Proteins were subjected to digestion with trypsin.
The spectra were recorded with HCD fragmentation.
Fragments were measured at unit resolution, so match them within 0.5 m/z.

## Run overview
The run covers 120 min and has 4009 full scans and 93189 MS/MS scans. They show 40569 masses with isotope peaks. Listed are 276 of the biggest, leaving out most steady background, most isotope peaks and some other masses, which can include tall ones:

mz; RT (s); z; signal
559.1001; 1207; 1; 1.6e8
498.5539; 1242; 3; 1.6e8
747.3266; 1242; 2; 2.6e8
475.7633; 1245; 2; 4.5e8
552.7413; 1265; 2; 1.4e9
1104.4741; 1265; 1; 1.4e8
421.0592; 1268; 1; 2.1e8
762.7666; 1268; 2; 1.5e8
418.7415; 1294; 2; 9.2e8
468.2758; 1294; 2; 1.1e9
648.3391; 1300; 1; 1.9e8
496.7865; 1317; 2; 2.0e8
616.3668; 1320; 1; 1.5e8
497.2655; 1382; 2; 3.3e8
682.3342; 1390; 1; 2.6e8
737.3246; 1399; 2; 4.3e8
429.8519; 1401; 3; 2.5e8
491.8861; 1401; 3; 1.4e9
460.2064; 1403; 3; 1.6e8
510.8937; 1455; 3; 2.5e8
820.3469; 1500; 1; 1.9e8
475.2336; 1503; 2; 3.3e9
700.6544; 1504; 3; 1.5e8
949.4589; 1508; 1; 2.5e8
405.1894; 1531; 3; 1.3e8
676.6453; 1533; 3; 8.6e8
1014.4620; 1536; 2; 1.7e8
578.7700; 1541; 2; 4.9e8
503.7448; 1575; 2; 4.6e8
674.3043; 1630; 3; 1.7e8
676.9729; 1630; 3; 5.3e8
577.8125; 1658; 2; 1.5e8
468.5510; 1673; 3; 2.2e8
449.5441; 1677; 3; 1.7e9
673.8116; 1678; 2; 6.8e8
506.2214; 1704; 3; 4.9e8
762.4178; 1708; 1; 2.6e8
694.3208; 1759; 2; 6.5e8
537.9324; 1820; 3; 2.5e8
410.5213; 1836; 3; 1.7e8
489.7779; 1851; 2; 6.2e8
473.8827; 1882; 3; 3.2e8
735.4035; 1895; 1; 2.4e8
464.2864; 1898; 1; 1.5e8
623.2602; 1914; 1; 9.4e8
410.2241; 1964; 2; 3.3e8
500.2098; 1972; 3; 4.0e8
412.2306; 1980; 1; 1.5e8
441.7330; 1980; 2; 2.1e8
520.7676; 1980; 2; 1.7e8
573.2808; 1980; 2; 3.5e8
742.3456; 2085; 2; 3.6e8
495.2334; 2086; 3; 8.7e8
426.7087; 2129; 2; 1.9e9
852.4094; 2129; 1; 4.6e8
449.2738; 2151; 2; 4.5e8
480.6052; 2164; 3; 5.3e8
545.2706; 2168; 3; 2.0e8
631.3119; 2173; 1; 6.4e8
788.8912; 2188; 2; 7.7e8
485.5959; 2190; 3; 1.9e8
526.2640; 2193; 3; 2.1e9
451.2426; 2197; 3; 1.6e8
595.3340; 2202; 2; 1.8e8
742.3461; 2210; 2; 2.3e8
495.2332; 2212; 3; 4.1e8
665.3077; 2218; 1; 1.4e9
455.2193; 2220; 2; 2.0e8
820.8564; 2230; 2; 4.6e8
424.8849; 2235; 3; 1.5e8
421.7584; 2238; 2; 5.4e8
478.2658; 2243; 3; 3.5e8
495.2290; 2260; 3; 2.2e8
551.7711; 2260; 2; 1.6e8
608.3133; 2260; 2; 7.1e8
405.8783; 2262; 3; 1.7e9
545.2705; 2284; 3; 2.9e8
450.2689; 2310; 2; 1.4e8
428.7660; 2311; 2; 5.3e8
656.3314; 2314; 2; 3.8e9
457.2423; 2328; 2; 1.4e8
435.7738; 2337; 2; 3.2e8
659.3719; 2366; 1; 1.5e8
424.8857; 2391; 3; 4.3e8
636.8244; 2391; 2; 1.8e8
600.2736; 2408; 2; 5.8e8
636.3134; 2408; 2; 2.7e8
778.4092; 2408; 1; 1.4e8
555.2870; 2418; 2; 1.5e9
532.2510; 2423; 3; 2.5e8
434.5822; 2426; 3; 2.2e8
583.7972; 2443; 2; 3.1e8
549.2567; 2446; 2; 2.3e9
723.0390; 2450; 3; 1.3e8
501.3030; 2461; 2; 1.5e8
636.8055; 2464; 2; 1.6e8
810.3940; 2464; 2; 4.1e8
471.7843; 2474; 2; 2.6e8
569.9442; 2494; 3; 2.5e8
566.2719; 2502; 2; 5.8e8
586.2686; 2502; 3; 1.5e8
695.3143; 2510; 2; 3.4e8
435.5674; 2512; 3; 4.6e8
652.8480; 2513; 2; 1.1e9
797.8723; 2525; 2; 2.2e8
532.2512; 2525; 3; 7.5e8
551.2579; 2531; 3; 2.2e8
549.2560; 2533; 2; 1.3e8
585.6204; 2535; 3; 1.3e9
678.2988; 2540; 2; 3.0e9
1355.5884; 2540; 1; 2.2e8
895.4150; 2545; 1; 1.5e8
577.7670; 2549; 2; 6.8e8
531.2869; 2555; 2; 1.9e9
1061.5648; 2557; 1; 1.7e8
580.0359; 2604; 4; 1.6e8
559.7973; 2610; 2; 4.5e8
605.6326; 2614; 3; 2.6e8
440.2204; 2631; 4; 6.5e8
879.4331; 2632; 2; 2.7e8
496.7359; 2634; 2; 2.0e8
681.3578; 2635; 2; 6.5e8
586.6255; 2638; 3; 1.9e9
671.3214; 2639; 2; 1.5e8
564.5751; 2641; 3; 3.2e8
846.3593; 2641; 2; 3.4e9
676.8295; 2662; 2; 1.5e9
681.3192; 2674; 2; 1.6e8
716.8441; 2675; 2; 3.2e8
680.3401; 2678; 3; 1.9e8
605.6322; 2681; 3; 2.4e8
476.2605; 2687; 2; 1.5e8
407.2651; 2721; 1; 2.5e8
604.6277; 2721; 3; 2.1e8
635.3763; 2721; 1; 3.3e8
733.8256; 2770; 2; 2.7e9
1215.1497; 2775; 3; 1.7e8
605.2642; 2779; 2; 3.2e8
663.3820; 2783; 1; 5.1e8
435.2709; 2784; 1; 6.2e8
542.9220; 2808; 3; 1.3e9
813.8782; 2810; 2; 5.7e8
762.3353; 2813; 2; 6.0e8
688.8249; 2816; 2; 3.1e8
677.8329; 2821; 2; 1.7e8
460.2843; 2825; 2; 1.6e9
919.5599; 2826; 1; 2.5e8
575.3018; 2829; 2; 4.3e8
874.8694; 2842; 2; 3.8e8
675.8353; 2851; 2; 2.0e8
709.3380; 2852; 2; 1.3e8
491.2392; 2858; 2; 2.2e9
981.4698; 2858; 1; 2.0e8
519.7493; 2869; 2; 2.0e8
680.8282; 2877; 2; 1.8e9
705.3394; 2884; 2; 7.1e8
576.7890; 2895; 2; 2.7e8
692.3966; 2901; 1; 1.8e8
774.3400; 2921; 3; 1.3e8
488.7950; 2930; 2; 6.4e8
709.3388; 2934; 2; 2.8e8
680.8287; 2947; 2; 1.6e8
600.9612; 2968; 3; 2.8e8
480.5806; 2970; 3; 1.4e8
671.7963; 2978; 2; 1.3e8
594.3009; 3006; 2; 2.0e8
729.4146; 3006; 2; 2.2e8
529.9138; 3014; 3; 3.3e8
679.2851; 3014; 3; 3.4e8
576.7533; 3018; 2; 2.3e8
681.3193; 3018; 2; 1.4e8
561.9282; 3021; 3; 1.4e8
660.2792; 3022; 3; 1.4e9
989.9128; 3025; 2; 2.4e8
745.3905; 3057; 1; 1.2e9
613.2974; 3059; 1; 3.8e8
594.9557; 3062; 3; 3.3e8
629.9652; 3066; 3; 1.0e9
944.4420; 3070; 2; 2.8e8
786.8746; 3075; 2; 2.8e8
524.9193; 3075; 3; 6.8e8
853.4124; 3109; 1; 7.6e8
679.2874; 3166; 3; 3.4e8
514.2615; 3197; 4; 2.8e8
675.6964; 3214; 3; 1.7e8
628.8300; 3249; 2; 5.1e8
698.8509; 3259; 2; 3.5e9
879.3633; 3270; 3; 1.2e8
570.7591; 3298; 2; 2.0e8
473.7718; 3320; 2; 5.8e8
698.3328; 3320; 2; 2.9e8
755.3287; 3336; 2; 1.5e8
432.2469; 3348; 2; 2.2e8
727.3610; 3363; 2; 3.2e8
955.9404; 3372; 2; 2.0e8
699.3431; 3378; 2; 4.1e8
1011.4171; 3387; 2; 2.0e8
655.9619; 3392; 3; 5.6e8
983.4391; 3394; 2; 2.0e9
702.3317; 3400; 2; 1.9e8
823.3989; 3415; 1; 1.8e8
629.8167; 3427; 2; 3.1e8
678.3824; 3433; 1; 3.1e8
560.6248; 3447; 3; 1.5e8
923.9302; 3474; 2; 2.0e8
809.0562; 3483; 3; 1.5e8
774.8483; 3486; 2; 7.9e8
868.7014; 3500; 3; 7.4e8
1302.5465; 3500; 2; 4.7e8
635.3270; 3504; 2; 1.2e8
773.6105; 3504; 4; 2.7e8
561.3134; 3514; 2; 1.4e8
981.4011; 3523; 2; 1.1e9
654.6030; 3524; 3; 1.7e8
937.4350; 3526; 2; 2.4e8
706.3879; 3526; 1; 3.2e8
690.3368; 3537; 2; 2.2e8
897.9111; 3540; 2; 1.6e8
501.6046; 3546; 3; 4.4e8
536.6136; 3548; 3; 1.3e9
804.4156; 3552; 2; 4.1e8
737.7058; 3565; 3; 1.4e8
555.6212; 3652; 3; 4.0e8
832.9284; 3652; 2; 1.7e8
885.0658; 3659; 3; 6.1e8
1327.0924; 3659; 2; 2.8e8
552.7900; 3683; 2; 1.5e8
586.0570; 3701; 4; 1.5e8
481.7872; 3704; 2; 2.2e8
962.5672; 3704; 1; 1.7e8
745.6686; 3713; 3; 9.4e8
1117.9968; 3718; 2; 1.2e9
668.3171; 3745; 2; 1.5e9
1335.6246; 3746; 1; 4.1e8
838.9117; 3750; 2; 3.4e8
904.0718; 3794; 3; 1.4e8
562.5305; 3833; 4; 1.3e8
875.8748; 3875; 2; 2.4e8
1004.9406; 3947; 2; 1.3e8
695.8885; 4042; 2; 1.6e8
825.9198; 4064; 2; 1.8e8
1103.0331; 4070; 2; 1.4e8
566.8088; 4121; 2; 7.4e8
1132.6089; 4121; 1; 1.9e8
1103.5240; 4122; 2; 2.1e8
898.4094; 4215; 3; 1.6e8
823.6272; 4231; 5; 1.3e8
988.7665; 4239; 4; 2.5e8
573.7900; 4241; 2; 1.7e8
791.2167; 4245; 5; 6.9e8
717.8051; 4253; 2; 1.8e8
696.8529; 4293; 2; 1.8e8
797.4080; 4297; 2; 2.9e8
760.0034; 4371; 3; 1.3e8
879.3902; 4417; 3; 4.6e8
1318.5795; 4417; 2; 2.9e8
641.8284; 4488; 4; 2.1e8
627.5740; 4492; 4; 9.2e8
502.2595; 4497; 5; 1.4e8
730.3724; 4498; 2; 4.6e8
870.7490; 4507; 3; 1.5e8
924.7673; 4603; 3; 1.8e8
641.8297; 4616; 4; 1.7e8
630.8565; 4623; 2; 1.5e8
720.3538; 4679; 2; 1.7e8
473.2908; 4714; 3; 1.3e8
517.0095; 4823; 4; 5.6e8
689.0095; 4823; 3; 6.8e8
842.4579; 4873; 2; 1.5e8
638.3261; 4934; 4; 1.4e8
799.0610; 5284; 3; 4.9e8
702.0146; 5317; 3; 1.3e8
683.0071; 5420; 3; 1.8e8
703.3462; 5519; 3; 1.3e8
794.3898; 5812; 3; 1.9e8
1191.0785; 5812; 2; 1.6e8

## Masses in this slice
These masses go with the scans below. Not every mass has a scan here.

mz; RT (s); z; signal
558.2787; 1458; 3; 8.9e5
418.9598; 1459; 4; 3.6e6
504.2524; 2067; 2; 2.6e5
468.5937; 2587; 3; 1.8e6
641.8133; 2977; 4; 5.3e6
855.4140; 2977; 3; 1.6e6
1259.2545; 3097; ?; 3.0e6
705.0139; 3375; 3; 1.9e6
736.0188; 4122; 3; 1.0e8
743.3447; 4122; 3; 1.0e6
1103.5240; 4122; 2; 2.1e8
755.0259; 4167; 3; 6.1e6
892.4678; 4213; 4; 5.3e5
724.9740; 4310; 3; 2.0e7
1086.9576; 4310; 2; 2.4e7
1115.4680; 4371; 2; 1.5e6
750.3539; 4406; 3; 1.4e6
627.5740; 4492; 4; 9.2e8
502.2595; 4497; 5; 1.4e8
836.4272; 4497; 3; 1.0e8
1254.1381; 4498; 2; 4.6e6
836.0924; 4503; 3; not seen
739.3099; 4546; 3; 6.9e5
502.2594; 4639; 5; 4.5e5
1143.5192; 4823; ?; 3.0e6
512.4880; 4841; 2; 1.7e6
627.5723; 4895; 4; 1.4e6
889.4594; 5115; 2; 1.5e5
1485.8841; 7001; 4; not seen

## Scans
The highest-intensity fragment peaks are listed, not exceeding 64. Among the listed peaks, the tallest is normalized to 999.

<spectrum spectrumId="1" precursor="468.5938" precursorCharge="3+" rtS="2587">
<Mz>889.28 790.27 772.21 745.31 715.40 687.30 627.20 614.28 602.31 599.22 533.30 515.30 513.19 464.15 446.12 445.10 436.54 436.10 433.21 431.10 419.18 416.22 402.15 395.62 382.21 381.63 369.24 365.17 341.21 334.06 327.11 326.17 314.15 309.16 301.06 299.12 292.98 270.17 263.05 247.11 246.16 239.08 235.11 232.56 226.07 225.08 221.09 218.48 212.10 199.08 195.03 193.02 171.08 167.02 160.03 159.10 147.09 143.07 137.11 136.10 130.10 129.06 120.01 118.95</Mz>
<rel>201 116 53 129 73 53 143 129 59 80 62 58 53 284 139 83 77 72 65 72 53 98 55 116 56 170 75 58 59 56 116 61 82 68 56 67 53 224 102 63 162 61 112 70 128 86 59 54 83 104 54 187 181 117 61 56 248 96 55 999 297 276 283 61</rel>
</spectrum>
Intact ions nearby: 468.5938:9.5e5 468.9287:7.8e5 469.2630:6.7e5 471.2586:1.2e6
Call: PQTHYYVVAVVK
How sure: firm, 99%
Interpreted peaks:
* 129.06 = y1-H2O
* 130.10 = y1-NH3
* 136.10 = imm. Y
* 147.09 = y1
* 226.07 = b2
* 232.56 = b4^2
* 246.16 = y2
* 309.16 = b3-H2O
* 314.15 = b5^2
* 327.11 = b3
* 395.62 = b6^2
* 416.22 = y4
* 445.10 = b7^2
* 446.12 = b4-H2O
* 464.15 = b4
* 515.30 = y5
* 599.22 = a5
* 614.28 = y6
* 627.20 = b5
* 790.27 = b6
* 889.28 = b7

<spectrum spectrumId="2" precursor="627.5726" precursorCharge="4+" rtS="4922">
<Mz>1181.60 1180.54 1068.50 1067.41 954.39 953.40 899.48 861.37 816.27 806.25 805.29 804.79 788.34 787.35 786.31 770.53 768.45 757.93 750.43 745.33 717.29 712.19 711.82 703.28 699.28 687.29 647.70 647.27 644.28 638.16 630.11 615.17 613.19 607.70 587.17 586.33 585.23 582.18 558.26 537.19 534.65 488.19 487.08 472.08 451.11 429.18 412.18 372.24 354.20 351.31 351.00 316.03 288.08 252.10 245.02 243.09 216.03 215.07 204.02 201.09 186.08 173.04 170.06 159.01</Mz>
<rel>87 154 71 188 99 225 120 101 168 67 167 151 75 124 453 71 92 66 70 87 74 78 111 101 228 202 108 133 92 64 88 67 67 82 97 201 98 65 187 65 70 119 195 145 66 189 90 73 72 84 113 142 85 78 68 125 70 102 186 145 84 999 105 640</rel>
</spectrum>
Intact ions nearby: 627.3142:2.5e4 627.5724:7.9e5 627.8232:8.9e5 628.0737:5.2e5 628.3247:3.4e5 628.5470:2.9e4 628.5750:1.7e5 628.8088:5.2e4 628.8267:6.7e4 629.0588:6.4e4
Call: TVGGKEDVIWELLNHAQEHFGK
How sure: good, 90%
Interpreted peaks:
* 159.01 = imm. W
* 173.04 = a2
* 186.08 = y2-H2O
* 201.09 = b2
* 204.02 = y2
* 351.00 = y3
* 488.19 = y4
* 537.19 = y13^3
* 607.70 = b11^2 or y15^3
* 647.27 = y11^2
* 687.29 = b7
* 711.82 = y12^2 or b13-H2O^2
* 745.33 = y6
* 786.31 = b8
* 787.35 = b8 M+1
* 805.29 = y13^2
* 816.27 = y7
* 861.37 = y14^2
* 899.48 = b9
* 953.40 = y8
* 954.39 = y8 M+1
* 1067.41 = y9
* 1180.54 = y10
* 1181.60 = y10 M+1

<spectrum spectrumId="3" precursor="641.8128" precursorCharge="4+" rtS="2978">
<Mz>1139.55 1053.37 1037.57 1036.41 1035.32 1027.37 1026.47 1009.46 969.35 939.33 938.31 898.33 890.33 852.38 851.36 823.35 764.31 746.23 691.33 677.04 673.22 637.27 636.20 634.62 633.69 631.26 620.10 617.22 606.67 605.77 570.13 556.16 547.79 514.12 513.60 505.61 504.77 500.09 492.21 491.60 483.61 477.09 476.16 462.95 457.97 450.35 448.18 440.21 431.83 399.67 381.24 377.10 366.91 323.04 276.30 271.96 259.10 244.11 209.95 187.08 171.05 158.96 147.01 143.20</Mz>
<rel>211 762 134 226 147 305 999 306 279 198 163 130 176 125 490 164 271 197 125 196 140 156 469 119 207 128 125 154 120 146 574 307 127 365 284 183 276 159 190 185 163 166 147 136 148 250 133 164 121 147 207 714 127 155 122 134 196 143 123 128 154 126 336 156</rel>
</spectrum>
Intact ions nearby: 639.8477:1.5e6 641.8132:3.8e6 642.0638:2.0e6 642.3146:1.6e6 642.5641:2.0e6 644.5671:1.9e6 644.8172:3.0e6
Call: KALHENEFGIASTLDSSQC(cam)VTEK
How sure: firm, 99%
Interpreted peaks:
* 147.01 = y1
* 259.10 = y2-NH3
* 377.10 = y3
* 450.35 = b4
* 476.16 = y4
* 514.12 = b9^2
* 570.13 = b10^2
* 605.77 = b11^2
* 636.20 = y5
* 637.27 = y5 M+1
* 764.31 = y6
* 851.36 = y7
* 852.38 = y7 M+1
* 938.31 = y8
* 969.35 = b8
* 1009.46 = b9-NH3
* 1026.47 = b9
* 1027.37 = b9 M+1
* 1053.37 = y9
* 1139.55 = b10

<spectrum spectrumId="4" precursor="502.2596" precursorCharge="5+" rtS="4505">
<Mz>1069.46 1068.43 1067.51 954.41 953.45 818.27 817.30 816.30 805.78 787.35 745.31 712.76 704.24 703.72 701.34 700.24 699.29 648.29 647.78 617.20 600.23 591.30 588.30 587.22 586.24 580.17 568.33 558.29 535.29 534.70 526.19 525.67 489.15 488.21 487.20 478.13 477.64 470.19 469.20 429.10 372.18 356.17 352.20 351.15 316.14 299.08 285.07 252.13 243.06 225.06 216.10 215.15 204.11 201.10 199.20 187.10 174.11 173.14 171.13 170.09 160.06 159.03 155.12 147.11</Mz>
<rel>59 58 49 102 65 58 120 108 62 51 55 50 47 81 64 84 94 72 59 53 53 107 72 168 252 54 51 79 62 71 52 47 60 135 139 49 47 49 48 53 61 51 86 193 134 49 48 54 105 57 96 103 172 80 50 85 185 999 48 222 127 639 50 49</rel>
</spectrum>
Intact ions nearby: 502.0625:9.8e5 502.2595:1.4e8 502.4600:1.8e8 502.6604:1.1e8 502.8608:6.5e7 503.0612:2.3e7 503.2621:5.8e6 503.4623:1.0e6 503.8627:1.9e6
Same neutral mass as scan 2, in a different charge state, but 7 min earlier. Recurring here: that scan's b2, y2, y3, y4, y6, y7 and y8.
Call: TVGGKEDVIWELLNHAQEHFGK
How sure: good, 90%
Interpreted peaks:
* 147.11 = y1
* 159.03 = imm. W
* 173.14 = a2
* 187.10 = y2-NH3
* 201.10 = b2
* 204.11 = y2
* 351.15 = y3
* 470.19 = y4-H2O
* 488.21 = y4
* 489.15 = y4 M+1
* 600.23 = y5-NH3
* 617.20 = y5
* 745.31 = y6
* 816.30 = y7
* 953.45 = y8

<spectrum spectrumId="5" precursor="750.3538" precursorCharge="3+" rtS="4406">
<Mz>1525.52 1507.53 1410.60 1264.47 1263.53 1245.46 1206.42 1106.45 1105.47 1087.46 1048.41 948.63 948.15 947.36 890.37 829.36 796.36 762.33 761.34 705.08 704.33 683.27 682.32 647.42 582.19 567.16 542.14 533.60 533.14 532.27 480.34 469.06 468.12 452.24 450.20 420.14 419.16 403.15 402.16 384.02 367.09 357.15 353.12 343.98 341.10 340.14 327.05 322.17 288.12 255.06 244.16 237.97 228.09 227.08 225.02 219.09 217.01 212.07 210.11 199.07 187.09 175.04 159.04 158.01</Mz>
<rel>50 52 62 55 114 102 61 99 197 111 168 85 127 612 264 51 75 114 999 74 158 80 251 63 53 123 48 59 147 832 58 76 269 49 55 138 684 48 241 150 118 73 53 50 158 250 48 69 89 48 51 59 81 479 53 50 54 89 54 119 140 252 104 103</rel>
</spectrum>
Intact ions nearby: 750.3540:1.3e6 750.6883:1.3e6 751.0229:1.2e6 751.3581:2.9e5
Call: (carb)-NPELQVDFGTGTGEGGDIPFR
How sure: fair, 75%
Competing matches: another sequence or form (speculative, 25%)
Interpreted peaks:
* 158.01 = b1
* 175.04 = y1
* 210.11 = y3^2
* 227.08 = a2
* 237.97 = b2-NH3
* 255.06 = b2
* 322.17 = y2
* 367.09 = b3-NH3
* 384.02 = b3
* 402.16 = y3-NH3
* 403.15 = y3-NH3 M+1
* 419.16 = y3
* 420.14 = y3 M+1
* 532.27 = y4
* 533.14 = y4 M+1
* 647.42 = y5
* 704.33 = y6
* 761.34 = y7
* 762.33 = y7 M+1
* 890.37 = y8
* 947.36 = y9
* 1048.41 = y10
* 1087.46 = y11-H2O
* 1105.47 = y11
* 1106.45 = y11 M+1
* 1206.42 = y12
* 1263.53 = y13
* 1264.47 = y13 M+1
* 1410.60 = y14
* 1507.53 = y15-H2O
* 1525.52 = y15

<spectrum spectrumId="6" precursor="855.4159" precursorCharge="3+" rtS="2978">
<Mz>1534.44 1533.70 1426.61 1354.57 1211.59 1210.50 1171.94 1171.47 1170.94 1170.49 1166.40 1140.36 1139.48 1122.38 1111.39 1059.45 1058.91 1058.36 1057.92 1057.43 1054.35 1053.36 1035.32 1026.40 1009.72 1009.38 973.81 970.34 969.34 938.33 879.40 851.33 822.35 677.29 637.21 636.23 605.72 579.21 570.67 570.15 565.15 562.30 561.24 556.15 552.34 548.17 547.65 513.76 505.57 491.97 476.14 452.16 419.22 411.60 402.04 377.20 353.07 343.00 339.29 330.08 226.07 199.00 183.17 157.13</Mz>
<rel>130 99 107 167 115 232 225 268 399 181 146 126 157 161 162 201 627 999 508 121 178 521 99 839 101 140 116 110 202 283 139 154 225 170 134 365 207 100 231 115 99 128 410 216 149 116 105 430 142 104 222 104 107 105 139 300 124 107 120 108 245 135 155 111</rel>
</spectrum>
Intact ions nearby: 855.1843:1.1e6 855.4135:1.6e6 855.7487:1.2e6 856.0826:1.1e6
The same neutral mass as scan 3, at another charge and at about the same time. The peaks in common include scan 3's b10, b11^2, y3, y4, y5, y7, y8 and y9.
Call: KALHENEFGIASTLDSSQC(cam)VTEK
How sure: firm, 99%
Interpreted peaks:
* 157.13 = b3^2
* 226.07 = b4^2
* 377.20 = y3
* 411.60 = b7^2
* 476.14 = y4
* 513.76 = b9^2
* 561.24 = b5-H2O
* 562.30 = b5-H2O M+1
* 570.67 = b10^2
* 579.21 = b5
* 605.72 = b11^2
* 636.23 = y5
* 637.21 = y5 M+1
* 822.35 = b7
* 851.33 = y7
* 938.33 = y8
* 969.34 = b8
* 970.34 = b8 M+1
* 1009.38 = b9-NH3
* 1026.40 = b9
* 1035.32 = y9-H2O
* 1053.36 = y9
* 1054.35 = y9 M+1
* 1058.36 = y19^2
* 1122.38 = b10-NH3
* 1139.48 = b10
* 1140.36 = b10 M+1
* 1166.40 = y10
* 1210.50 = b11
* 1211.59 = b11 M+1
* 1354.57 = y12

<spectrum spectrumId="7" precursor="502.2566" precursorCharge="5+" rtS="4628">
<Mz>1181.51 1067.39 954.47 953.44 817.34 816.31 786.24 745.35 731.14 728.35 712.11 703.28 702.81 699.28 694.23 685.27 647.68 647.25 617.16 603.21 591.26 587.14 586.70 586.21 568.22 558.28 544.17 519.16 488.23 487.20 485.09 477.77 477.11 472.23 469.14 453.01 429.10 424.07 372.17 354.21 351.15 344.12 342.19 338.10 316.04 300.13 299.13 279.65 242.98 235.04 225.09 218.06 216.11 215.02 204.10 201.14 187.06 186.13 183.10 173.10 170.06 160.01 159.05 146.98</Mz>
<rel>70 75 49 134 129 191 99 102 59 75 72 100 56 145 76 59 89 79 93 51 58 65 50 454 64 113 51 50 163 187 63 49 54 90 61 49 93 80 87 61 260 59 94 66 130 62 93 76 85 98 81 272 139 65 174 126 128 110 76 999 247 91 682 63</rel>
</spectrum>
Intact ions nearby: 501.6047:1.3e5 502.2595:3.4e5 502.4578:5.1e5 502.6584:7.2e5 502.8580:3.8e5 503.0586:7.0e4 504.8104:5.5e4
The same neutral mass as scan 2, in a different charge state, but 5 min earlier. Shared peaks include that scan's y2, y3, y4, y6, y7, y8, y9 and y11^2.
Call: TVGGKEDVIWELLNHAQEHFGK
How sure: good, 90%
Interpreted peaks:
* 146.98 = y1
* 159.05 = imm. W
* 173.10 = a2
* 183.10 = b2-H2O
* 186.13 = y2-H2O
* 187.06 = y2-NH3
* 201.14 = b2
* 204.10 = y2
* 344.12 = b7^2
* 351.15 = y3
* 477.11 = y8^2
* 488.23 = y4
* 617.16 = y5
* 647.68 = y11^2
* 702.81 = y12-H2O^2
* 728.35 = y6-NH3
* 745.35 = y6
* 786.24 = b8
* 816.31 = y7
* 817.34 = y7 M+1
* 953.44 = y8
* 954.47 = y8 M+1
* 1067.39 = y9

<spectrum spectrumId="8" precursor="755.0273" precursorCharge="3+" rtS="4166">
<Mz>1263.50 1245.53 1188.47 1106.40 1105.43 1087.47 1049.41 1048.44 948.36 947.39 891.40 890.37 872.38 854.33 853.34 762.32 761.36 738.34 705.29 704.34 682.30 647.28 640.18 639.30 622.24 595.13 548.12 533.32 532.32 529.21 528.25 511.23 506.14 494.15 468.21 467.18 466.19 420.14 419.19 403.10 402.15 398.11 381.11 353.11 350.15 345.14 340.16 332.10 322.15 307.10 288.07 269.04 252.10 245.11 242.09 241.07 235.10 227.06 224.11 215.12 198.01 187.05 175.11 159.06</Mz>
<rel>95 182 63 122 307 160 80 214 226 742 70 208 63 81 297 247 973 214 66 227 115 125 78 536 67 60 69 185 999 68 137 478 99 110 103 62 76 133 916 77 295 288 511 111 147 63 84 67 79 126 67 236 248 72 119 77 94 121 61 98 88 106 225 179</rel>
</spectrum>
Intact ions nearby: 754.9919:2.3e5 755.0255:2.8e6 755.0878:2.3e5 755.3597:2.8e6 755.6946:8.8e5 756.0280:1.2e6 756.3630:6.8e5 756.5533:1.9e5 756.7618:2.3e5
Call: (cam)-NPELQVDFGTGTGEGGDIPFR
How sure: fair, 70%
Competing matches: another sequence or form (speculative, 30%)
Interpreted peaks:
* 175.11 = y1
* 241.07 = a2
* 252.10 = b2-NH3
* 269.04 = b2
* 322.15 = y2
* 381.11 = b3-NH3 or y7^2
* 398.11 = b3
* 402.15 = y3-NH3
* 403.10 = y3-NH3 M+1
* 419.19 = y3
* 420.14 = y3 M+1
* 494.15 = b4-NH3
* 511.23 = b4
* 532.32 = y4
* 533.32 = y4 M+1
* 622.24 = b5-NH3
* 639.30 = b5
* 640.18 = b5 M+1
* 647.28 = y5
* 704.34 = y6
* 705.29 = y6 M+1
* 738.34 = b6
* 761.36 = y7
* 762.32 = y7 M+1
* 853.34 = b7
* 854.33 = b7 M+1
* 872.38 = y8-H2O
* 890.37 = y8
* 891.40 = y8 M+1
* 947.39 = y9
* 948.36 = y9 M+1
* 1048.44 = y10
* 1049.41 = y10 M+1
* 1087.47 = y11-H2O
* 1105.43 = y11
* 1106.40 = y11 M+1
* 1188.47 = y12-H2O
* 1245.53 = y13-H2O
* 1263.50 = y13

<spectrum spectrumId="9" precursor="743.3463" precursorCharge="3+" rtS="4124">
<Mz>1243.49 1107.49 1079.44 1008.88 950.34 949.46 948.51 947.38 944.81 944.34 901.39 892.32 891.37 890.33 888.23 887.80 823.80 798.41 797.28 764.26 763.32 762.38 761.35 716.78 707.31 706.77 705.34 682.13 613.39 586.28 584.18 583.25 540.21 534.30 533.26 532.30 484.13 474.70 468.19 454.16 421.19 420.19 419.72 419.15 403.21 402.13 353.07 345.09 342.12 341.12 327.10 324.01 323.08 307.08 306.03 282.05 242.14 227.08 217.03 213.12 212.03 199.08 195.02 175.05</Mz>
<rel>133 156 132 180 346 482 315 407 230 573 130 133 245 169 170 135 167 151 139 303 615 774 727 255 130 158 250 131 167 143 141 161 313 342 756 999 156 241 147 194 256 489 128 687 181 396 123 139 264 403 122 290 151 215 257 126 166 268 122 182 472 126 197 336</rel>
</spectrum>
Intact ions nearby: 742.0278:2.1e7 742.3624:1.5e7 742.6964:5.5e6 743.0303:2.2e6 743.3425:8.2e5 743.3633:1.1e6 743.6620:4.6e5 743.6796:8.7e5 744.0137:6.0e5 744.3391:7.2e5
Call: NPELQVDFGTGTGEGGDIPFR and a sodium ion in place of a proton (+21.982 Da), position not fixed by the fragments
How sure: good, 90%
Interpreted peaks:
* 175.05 = y1
* 195.02 = b2-NH3
* 212.03 = b2
* 323.08 = b3-H2O
* 324.01 = b3-NH3 or y5^2
* 341.12 = b3
* 402.13 = y3-NH3
* 419.15 = y3
* 454.16 = b4
* 532.30 = y4
* 761.35 = y7
* 823.80 = y16^2
* 888.23 = y17^2
* 890.33 = y8
* 944.34 = y18^2
* 947.38 = y9
* 948.51 = y9 M+1
* 1008.88 = y19^2

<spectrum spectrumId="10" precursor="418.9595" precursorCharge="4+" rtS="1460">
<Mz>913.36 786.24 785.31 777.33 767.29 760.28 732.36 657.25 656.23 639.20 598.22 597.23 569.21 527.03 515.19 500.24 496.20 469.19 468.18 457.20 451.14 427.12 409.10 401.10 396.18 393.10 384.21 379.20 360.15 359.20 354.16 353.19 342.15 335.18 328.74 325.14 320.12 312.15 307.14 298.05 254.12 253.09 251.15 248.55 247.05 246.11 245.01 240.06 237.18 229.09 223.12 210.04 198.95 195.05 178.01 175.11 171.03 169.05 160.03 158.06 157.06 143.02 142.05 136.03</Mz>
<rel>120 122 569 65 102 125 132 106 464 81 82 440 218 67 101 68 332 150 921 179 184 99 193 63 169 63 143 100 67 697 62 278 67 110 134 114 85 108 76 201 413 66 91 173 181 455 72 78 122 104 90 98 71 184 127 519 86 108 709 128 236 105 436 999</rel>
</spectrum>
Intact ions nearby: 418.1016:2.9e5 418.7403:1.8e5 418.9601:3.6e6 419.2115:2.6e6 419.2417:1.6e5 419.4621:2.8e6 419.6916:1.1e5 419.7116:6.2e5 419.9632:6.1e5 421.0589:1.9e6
Call: RPVDEYKEC(cam)HLAR
How sure: firm, 99%
Interpreted peaks:
* 136.03 = imm. Y
* 157.06 = y1-H2O
* 175.11 = y1
* 229.09 = y2-NH3
* 246.11 = y2
* 248.55 = y4^2
* 254.12 = b2
* 325.14 = a3
* 328.74 = y5^2
* 335.18 = b3-H2O
* 342.15 = y3-NH3
* 353.19 = b3
* 354.16 = b3 M+1
* 359.20 = y3
* 360.15 = y3 M+1
* 393.10 = y6^2
* 451.14 = b4-NH3
* 457.20 = y7^2
* 468.18 = b4
* 469.19 = b4 M+1
* 496.20 = y4
* 569.21 = a5
* 597.23 = b5
* 598.22 = b5 M+1
* 639.20 = y5-NH3
* 656.23 = y5
* 657.25 = y5 M+1
* 760.28 = b6
* 767.29 = y6-H2O
* 785.31 = y6
* 786.24 = y6 M+1
* 913.36 = y7

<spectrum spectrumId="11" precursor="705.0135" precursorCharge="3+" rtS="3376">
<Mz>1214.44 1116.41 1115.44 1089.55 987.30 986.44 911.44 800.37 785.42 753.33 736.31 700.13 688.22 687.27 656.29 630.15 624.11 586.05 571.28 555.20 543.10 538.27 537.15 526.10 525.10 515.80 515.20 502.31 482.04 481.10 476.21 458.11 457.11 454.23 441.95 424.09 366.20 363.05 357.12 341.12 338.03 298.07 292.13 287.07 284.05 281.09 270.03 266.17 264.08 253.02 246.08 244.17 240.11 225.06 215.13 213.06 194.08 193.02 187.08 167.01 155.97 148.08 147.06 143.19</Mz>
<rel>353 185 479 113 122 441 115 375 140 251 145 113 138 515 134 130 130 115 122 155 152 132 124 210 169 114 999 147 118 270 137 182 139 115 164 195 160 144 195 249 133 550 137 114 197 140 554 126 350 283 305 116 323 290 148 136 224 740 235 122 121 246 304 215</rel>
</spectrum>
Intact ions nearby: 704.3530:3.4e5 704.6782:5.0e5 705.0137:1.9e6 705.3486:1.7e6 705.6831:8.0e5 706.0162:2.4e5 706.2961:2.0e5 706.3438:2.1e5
Call: QE(cam)LDVEKVEGELGDGPDVK
How sure: tentative, 40%
Competing matches: (cam)-QELDVEKVEGELGDGPDVK (speculative, 20%); QELD(cam)VEKVEGELGDGPDVK (speculative, 15%); another sequence or form (speculative, 25%)
Interpreted peaks for the first candidate:
* 147.06 = y1
* 246.08 = y2
* 287.07 = a2
* 298.07 = b2-NH3
* 458.11 = y4
* 515.20 = y5
* 525.10 = b4-H2O
* 543.10 = b4
* 555.20 = b9-H2O^2
* 630.15 = y6
* 687.27 = y7
* 688.22 = y7 M+1
* 736.31 = y14^2
* 753.33 = b6-H2O
* 800.37 = y8
* 986.44 = y10
* 987.30 = y10 M+1
* 1115.44 = y11
* 1116.41 = y11 M+1
* 1214.44 = y12

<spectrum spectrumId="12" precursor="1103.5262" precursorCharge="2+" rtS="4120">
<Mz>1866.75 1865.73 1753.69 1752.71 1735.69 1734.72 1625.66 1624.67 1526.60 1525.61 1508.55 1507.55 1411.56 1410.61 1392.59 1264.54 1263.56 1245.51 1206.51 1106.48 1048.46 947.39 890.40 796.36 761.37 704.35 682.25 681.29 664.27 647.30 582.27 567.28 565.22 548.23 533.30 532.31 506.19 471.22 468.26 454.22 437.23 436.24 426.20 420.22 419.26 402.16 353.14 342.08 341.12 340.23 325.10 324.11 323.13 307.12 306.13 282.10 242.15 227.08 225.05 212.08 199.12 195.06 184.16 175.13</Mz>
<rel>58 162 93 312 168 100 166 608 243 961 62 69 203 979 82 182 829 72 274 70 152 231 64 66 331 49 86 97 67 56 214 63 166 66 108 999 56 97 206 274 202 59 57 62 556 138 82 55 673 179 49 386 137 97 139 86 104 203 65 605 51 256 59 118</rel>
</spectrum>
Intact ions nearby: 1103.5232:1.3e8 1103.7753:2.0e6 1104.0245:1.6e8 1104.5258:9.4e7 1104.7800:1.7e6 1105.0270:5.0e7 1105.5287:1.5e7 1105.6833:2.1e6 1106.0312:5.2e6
Compared with scan 9, the neutral mass is about 21.98 Da lighter. Shared peaks include that scan's b3, b4, y1, y3, y4, y7, y8 and y9.
Call: NPELQVDFGTGTGEGGDIPFR
How sure: firm, 99%
Interpreted peaks:
* 175.13 = y1
* 184.16 = a2
* 195.06 = b2-NH3
* 212.08 = b2
* 323.13 = b3-H2O
* 324.11 = b3-NH3
* 341.12 = b3
* 402.16 = y3-NH3
* 419.26 = y3
* 420.22 = y3 M+1
* 426.20 = a4
* 436.24 = b4-H2O
* 437.23 = b4-NH3
* 454.22 = b4
* 532.31 = y4
* 533.30 = y4 M+1
* 565.22 = b5-NH3
* 582.27 = b5
* 647.30 = y5
* 664.27 = b6-NH3
* 681.29 = b6
* 704.35 = y6
* 761.37 = y7
* 796.36 = b7
* 890.40 = y8
* 947.39 = y9
* 1048.46 = y10
* 1206.51 = y12
* 1245.51 = y13-H2O
* 1263.56 = y13
* 1264.54 = y13 M+1
* 1392.59 = y14-H2O
* 1410.61 = y14
* 1411.56 = y14 M+1
* 1507.55 = y15-H2O
* 1525.61 = y15
* 1526.60 = y15 M+1
* 1624.67 = y16
* 1625.66 = y16 M+1
* 1734.72 = y17-H2O
* 1735.69 = y17-NH3
* 1752.71 = y17
* 1753.69 = y17 M+1
* 1865.73 = y18

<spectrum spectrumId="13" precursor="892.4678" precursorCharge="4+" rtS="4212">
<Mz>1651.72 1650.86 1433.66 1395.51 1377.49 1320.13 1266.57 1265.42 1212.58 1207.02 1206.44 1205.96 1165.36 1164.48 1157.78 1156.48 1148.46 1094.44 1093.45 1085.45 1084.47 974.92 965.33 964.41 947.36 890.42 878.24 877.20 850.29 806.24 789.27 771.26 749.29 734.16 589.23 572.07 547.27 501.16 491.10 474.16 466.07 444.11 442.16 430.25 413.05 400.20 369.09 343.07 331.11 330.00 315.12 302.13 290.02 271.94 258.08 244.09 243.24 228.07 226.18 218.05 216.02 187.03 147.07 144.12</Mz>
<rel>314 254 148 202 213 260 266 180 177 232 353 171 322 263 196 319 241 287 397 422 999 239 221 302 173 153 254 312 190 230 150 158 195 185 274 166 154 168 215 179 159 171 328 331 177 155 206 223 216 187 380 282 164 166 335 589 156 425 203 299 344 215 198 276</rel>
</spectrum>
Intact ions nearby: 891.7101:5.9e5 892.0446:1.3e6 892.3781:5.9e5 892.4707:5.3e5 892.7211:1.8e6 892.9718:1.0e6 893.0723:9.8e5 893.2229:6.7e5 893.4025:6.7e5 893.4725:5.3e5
Call: NEADAVTLDGGLVYEAGLKPNNLKPVVAEFHGTK
How sure: firm, 99%
Interpreted peaks:
* 147.07 = y1
* 216.02 = a2
* 244.09 = b2
* 315.12 = b3
* 413.05 = b4-NH3
* 430.25 = b4
* 442.16 = y4
* 501.16 = b5
* 589.23 = y5
* 789.27 = y7
* 974.92 = y18^2
* 1084.47 = y10
* 1085.45 = y10 M+1
* 1156.48 = b12
* 1206.44 = y22^2
* 1212.58 = y11
* 1320.13 = y25^2
* 1377.49 = y26^2
* 1433.66 = y27^2
* 1650.86 = y15

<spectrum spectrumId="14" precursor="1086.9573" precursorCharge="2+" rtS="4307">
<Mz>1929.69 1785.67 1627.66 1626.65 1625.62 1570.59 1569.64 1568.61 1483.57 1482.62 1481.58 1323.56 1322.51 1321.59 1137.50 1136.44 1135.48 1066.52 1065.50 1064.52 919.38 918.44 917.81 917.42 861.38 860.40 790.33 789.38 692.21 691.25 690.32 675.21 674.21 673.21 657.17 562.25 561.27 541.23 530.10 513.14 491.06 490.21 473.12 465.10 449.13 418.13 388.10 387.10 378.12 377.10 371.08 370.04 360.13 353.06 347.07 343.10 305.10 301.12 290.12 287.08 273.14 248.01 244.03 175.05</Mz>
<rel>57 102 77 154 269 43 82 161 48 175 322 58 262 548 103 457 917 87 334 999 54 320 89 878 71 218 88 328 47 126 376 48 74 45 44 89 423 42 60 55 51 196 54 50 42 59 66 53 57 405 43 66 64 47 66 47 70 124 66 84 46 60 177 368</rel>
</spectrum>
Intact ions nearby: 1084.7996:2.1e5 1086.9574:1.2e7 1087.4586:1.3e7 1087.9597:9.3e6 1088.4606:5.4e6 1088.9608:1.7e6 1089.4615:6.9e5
Call: DQGSC(cam)GSC(cam)WAFGAVEAISDR
How sure: firm, 99%
Interpreted peaks:
* 175.05 = y1
* 244.03 = b2
* 290.12 = y2
* 301.12 = b3
* 370.04 = b4-H2O
* 377.10 = y3
* 378.12 = y3 M+1
* 388.10 = b4
* 473.12 = y4-NH3
* 490.21 = y4
* 491.06 = y4 M+1
* 530.10 = b5-H2O
* 561.27 = y5
* 562.25 = y5 M+1
* 673.21 = y6-NH3
* 674.21 = b7-H2O
* 690.32 = y6
* 691.25 = y6 M+1
* 692.21 = b7
* 789.38 = y7
* 790.33 = y7 M+1
* 860.40 = y8
* 861.38 = y8 M+1
* 917.42 = y9
* 1064.52 = y10
* 1065.50 = y10 M+1
* 1135.48 = y11
* 1136.44 = y11 M+1
* 1321.59 = y12
* 1322.51 = y12 M+1
* 1481.58 = y13
* 1482.62 = y13 M+1
* 1568.61 = y14
* 1569.64 = y14 M+1
* 1625.62 = y15
* 1626.65 = y15 M+1
* 1785.67 = y16
* 1929.69 = y18

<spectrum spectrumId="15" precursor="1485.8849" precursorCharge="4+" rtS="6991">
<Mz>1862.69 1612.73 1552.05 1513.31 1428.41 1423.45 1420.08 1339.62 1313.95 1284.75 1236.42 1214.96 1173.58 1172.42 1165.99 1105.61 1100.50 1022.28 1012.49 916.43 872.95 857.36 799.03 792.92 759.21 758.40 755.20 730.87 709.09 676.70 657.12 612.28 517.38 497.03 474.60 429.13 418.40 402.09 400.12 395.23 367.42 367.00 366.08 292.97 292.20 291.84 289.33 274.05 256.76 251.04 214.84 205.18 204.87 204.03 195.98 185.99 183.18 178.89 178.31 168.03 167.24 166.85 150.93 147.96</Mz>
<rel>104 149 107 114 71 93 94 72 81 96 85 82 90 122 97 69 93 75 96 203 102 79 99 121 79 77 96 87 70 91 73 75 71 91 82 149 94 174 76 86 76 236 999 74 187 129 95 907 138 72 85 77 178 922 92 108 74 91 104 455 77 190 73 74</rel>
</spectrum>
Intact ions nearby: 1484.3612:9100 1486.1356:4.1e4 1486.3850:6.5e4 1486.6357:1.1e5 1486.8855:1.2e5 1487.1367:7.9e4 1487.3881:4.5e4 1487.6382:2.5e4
Call: unknown

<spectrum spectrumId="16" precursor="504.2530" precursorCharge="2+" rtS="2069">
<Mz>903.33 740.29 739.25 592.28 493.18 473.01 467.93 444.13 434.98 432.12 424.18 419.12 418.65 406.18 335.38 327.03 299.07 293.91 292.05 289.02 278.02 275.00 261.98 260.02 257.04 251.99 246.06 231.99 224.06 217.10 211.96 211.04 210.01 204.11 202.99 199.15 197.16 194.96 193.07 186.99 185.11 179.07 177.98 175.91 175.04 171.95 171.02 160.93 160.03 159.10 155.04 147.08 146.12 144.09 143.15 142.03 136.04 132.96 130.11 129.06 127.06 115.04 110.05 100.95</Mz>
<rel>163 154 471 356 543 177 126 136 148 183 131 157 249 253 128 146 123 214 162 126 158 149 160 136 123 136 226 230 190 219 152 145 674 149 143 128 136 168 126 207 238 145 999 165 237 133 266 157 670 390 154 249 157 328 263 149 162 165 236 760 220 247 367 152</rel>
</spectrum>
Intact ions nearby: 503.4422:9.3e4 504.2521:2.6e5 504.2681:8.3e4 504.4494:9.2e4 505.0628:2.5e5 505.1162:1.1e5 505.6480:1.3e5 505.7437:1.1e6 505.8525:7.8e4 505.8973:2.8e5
Call: NGPFVSC(cam)VK
How sure: firm, 99%
Interpreted peaks:
* 129.06 = y1-H2O
* 144.09 = a2
* 147.08 = y1
* 155.04 = b2-NH3
* 246.06 = y2
* 251.99 = b3-NH3
* 406.18 = y3
* 418.65 = y7^2
* 493.18 = y4
* 592.28 = y5
* 739.25 = y6
* 740.29 = y6 M+1

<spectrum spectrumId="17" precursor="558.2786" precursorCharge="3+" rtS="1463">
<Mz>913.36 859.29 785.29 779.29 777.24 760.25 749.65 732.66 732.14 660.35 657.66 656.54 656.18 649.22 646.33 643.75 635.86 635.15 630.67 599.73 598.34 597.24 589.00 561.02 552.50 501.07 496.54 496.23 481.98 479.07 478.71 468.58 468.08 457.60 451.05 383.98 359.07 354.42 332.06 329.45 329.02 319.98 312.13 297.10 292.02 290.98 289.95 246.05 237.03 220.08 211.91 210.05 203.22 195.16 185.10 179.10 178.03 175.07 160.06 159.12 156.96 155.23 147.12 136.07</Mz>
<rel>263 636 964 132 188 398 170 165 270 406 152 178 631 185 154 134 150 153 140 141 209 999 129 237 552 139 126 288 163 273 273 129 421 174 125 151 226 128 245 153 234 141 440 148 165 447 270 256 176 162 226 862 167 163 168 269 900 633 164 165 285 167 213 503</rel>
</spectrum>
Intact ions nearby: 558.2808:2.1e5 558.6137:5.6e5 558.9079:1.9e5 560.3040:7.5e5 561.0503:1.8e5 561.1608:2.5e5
Same neutral mass as scan 10, at another charge and at about the same time. The peaks in common include that scan's y1, y2, y3, y4, y5, y6, y7 and y7^2.
Call: RPVDEYKEC(cam)HLAR
How sure: firm, 99%
Interpreted peaks:
* 136.07 = imm. Y
* 175.07 = y1
* 237.03 = b2-NH3
* 246.05 = y2
* 359.07 = y3
* 457.60 = y7^2
* 468.08 = b4
* 496.23 = y4
* 552.50 = precursor-H2O^3
* 597.24 = b5
* 598.34 = b5 M+1
* 656.18 = y5
* 760.25 = b6
* 785.29 = y6
* 913.36 = y7

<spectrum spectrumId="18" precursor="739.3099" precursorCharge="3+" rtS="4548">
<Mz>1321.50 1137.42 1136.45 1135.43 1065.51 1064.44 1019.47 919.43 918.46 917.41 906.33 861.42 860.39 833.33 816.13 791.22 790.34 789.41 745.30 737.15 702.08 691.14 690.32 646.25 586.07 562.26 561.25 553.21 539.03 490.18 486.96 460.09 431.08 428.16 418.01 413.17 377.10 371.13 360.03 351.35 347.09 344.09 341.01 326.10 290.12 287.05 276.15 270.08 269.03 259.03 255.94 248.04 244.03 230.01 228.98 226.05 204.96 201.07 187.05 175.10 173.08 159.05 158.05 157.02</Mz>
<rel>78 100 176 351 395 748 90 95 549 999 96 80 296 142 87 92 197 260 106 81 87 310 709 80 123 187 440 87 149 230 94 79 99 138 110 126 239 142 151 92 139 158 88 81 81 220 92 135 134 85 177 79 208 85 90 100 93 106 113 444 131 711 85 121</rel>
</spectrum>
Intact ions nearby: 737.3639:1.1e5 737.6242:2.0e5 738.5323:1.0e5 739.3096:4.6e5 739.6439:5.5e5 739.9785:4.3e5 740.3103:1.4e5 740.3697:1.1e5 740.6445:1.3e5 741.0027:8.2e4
Relative to scan 14, this peptide measures about 43.01 Da heavier. The peaks in common include that scan's y5, y6, y7, y8, y9, y10, y11 and y12. Moved by the same mass: scan 14's b2 to 287.05, b3 to 344.09, b4 to 431.08.
Call: (carb)-DQGSC(cam)GSC(cam)WAFGAVEAISDR
How sure: good, 85%
Competing matches: another sequence or form (speculative, 15%)
Interpreted peaks:
* 157.02 = y1-H2O
* 159.05 = imm. W
* 175.10 = y1
* 259.03 = a2
* 269.03 = b2-H2O
* 270.08 = b2-NH3
* 287.05 = b2
* 290.12 = y2
* 326.10 = b3-H2O
* 344.09 = b3
* 377.10 = y3
* 413.17 = b4-H2O
* 431.08 = b4
* 490.18 = y4
* 561.25 = y5
* 562.26 = y5 M+1
* 690.32 = y6
* 691.14 = y6 M+1
* 789.41 = y7
* 860.39 = y8
* 861.42 = y8 M+1
* 917.41 = y9
* 918.46 = y9 M+1
* 1064.44 = y10
* 1065.51 = y10 M+1
* 1135.43 = y11
* 1136.45 = y11 M+1
* 1321.50 = y12

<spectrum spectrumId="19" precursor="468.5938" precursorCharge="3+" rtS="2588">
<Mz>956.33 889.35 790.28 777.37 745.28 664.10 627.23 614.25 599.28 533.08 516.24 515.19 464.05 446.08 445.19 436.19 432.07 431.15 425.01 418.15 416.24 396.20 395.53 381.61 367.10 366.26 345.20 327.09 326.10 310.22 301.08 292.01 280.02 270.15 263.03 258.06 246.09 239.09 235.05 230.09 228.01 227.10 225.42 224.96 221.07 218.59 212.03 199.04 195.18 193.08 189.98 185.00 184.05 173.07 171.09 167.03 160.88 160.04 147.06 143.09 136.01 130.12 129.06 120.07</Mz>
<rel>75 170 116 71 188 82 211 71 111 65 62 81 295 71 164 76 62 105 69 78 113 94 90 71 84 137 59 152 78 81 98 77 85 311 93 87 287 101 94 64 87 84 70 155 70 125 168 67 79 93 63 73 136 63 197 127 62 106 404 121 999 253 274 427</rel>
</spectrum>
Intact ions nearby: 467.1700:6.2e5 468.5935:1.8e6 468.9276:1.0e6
The same precursor as scan 1 and at about the same time. The peaks in common include that scan's b6^2, b7, b7^2, y1, y2, y4, y5 and y6.
Call: PQTHYYVVAVVK
How sure: firm, 99%
Interpreted peaks:
* 129.06 = y1-H2O
* 136.01 = imm. Y
* 147.06 = y1
* 173.07 = y3^2
* 246.09 = y2
* 327.09 = b3
* 345.20 = y3
* 395.53 = b6^2
* 416.24 = y4
* 445.19 = b7^2
* 464.05 = b4
* 515.19 = y5
* 614.25 = y6
* 627.23 = b5
* 777.37 = y7
* 790.28 = b6
* 889.35 = b7

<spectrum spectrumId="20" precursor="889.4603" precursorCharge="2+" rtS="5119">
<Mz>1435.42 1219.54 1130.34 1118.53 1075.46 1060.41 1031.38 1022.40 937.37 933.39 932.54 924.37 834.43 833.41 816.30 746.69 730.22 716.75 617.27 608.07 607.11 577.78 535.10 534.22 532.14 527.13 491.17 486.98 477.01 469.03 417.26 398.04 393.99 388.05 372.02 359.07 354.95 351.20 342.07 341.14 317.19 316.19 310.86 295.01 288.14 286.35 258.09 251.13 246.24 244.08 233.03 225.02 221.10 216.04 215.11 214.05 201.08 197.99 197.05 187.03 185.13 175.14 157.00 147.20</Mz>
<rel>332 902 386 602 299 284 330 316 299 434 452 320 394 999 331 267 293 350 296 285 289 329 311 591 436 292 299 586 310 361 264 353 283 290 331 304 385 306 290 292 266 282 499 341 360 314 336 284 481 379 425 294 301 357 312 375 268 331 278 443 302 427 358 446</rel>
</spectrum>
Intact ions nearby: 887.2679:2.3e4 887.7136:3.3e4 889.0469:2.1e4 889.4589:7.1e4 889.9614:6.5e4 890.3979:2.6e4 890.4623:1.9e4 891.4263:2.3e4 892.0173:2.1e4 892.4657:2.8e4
Call: VNESETWVLGEVFLR
How sure: firm, 99%
Interpreted peaks:
* 157.00 = y1-H2O
* 175.14 = y1
* 197.05 = b2-NH3
* 214.05 = b2
* 288.14 = y2
* 417.26 = y7^2 or y3-H2O
* 534.22 = y4
* 833.41 = y7
* 834.43 = y7 M+1
* 932.54 = y8
* 1118.53 = y9
* 1219.54 = y10

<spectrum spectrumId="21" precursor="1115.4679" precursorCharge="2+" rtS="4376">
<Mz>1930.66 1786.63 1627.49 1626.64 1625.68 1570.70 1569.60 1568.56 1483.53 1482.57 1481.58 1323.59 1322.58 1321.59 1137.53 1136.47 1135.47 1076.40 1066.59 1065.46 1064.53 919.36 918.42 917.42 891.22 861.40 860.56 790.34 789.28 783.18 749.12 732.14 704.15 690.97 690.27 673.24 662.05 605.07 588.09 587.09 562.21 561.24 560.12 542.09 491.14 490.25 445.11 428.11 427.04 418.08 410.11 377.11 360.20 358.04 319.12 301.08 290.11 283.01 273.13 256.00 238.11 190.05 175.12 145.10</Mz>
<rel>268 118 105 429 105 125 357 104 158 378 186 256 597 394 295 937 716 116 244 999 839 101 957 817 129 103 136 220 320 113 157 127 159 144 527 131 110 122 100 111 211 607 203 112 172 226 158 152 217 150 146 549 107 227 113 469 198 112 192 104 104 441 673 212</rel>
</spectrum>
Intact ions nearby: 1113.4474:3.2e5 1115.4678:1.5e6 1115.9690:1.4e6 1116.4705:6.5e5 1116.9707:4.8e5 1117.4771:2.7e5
Against scan 14, this peptide measures about 57.02 Da heavier. The peaks in common include that scan's y8, y9, y10, y11, y12, y13, y14 and y15. Moved by the same mass: scan 14's b2 to 301.08, b3 to 358.04, b4 to 445.11, b7 to 749.12.
Call: (cam)-DQGSC(cam)GSC(cam)WAFGAVEAISDR
How sure: tentative, 55%
Competing matches: D(cam)QGSC(cam)GSC(cam)WAFGAVEAISDR (speculative, 15%); another sequence or form (speculative, 30%)
Interpreted peaks for the first candidate:
* 145.10 = a1
* 175.12 = y1
* 273.13 = a2 or y2-NH3
* 283.01 = b2-H2O
* 290.11 = y2
* 301.08 = b2
* 358.04 = b3
* 377.11 = y3
* 427.04 = b4-H2O
* 445.11 = b4
* 490.25 = y4
* 561.24 = y5
* 562.21 = y5 M+1
* 587.09 = b5-H2O
* 605.07 = b5
* 662.05 = b6
* 673.24 = y6-NH3
* 690.27 = y6
* 732.14 = b7-NH3
* 749.12 = b7
* 789.28 = y7
* 860.56 = y8
* 891.22 = b8-H2O
* 917.42 = y9
* 1064.53 = y10
* 1135.47 = y11
* 1321.59 = y12
* 1481.58 = y13
* 1568.56 = y14
* 1625.68 = y15

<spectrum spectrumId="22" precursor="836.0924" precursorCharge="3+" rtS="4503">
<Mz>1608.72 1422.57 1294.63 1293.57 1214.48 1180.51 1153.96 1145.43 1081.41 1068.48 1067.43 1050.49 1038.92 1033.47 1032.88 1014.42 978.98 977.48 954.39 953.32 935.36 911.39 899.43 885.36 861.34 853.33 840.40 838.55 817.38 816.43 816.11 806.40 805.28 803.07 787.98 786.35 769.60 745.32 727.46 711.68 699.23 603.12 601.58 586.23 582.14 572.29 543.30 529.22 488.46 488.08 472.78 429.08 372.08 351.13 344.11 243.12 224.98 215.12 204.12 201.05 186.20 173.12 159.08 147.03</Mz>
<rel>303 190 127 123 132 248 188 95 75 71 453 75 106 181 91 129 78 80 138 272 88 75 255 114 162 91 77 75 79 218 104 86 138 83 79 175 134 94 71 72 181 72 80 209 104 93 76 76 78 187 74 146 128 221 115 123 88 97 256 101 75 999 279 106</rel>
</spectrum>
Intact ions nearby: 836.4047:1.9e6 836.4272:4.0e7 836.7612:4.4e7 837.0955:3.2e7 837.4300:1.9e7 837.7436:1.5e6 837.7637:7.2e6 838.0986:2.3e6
Call: ELVSEQVLEPVSERAPGSEPEPK
How sure: firm, 98%
Interpreted peaks:
* 147.03 = y1
* 215.12 = a2 or b4^2
* 224.98 = b2-H2O
* 243.12 = b2
* 372.08 = y7^2
* 429.08 = b4
* 582.14 = y5-NH3
* 603.12 = b11-H2O^2
* 805.28 = y15^2
* 840.40 = y8
* 861.34 = y16^2
* 911.39 = y9
* 1050.49 = y10-NH3
* 1067.43 = y10
* 1068.48 = y10 M+1
* 1608.72 = y15

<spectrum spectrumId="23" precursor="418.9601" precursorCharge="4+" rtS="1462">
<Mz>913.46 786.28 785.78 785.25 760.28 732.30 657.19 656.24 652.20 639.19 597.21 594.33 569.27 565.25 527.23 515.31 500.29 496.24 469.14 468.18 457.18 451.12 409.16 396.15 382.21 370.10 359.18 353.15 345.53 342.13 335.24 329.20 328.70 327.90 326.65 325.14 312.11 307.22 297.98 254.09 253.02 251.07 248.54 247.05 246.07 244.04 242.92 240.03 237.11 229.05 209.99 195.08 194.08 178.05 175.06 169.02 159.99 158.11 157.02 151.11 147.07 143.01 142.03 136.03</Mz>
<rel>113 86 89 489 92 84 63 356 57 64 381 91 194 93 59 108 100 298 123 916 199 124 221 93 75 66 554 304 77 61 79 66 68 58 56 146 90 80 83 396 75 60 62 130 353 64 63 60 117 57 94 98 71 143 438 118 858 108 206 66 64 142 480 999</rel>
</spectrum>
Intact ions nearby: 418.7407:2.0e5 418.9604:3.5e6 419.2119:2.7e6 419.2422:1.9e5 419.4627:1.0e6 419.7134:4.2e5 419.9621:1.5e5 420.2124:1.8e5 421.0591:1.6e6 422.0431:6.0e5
Same precursor as scan 10 and at about the same time. The peaks in common include that scan's y3, y4, y4^2, y5, y5^2, y6, y7 and y7^2.
Call: RPVDEYKEC(cam)HLAR
How sure: firm, 99%
Interpreted peaks:
* 136.03 = imm. Y
* 157.02 = y1-H2O
* 175.06 = y1
* 229.05 = y2-NH3
* 237.11 = b2-NH3
* 246.07 = y2
* 248.54 = y4^2
* 254.09 = b2
* 325.14 = a3
* 328.70 = y5^2
* 335.24 = b3-H2O
* 342.13 = y3-NH3
* 353.15 = b3
* 359.18 = y3
* 451.12 = b4-NH3
* 457.18 = y7^2
* 468.18 = b4
* 469.14 = b4 M+1
* 496.24 = y4
* 569.27 = a5
* 594.33 = y9-H2O^2
* 597.21 = b5
* 639.19 = y5-NH3
* 656.24 = y5
* 657.19 = y5 M+1
* 760.28 = b6
* 785.25 = y6
* 913.46 = y7

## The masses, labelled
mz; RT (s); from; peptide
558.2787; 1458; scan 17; RPVDEYKEC(cam)HLAR
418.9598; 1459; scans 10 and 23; RPVDEYKEC(cam)HLAR
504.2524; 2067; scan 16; NGPFVSC(cam)VK
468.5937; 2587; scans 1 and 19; PQTHYYVVAVVK
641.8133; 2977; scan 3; KALHENEFGIASTLDSSQC(cam)VTEK
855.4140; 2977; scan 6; KALHENEFGIASTLDSSQC(cam)VTEK
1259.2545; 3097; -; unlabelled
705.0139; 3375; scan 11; QE(cam)LDVEKVEGELGDGPDVK (only a guess)
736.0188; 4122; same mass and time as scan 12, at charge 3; NPELQVDFGTGTGEGGDIPFR
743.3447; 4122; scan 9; NPELQVDFGTGTGEGGDIPFR with a sodium ion in place of a proton (+21.982 Da); the site is not settled
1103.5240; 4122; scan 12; NPELQVDFGTGTGEGGDIPFR
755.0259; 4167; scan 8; (cam)-NPELQVDFGTGTGEGGDIPFR (uncertain)
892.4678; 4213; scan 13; NEADAVTLDGGLVYEAGLKPNNLKPVVAEFHGTK
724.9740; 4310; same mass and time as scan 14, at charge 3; DQGSC(cam)GSC(cam)WAFGAVEAISDR
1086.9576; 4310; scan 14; DQGSC(cam)GSC(cam)WAFGAVEAISDR
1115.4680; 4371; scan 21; (cam)-DQGSC(cam)GSC(cam)WAFGAVEAISDR (uncertain)
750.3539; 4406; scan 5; (carb)-NPELQVDFGTGTGEGGDIPFR (uncertain)
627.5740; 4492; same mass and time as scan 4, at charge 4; TVGGKEDVIWELLNHAQEHFGK
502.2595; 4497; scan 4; TVGGKEDVIWELLNHAQEHFGK
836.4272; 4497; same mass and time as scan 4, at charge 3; TVGGKEDVIWELLNHAQEHFGK
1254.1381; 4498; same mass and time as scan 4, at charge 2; TVGGKEDVIWELLNHAQEHFGK
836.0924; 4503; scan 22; ELVSEQVLEPVSERAPGSEPEPK
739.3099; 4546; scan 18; (carb)-DQGSC(cam)GSC(cam)WAFGAVEAISDR
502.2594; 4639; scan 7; TVGGKEDVIWELLNHAQEHFGK
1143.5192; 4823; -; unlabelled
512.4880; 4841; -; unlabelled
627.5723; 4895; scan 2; TVGGKEDVIWELLNHAQEHFGK
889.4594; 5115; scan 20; VNESETWVLGEVFLR
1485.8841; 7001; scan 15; unlabelled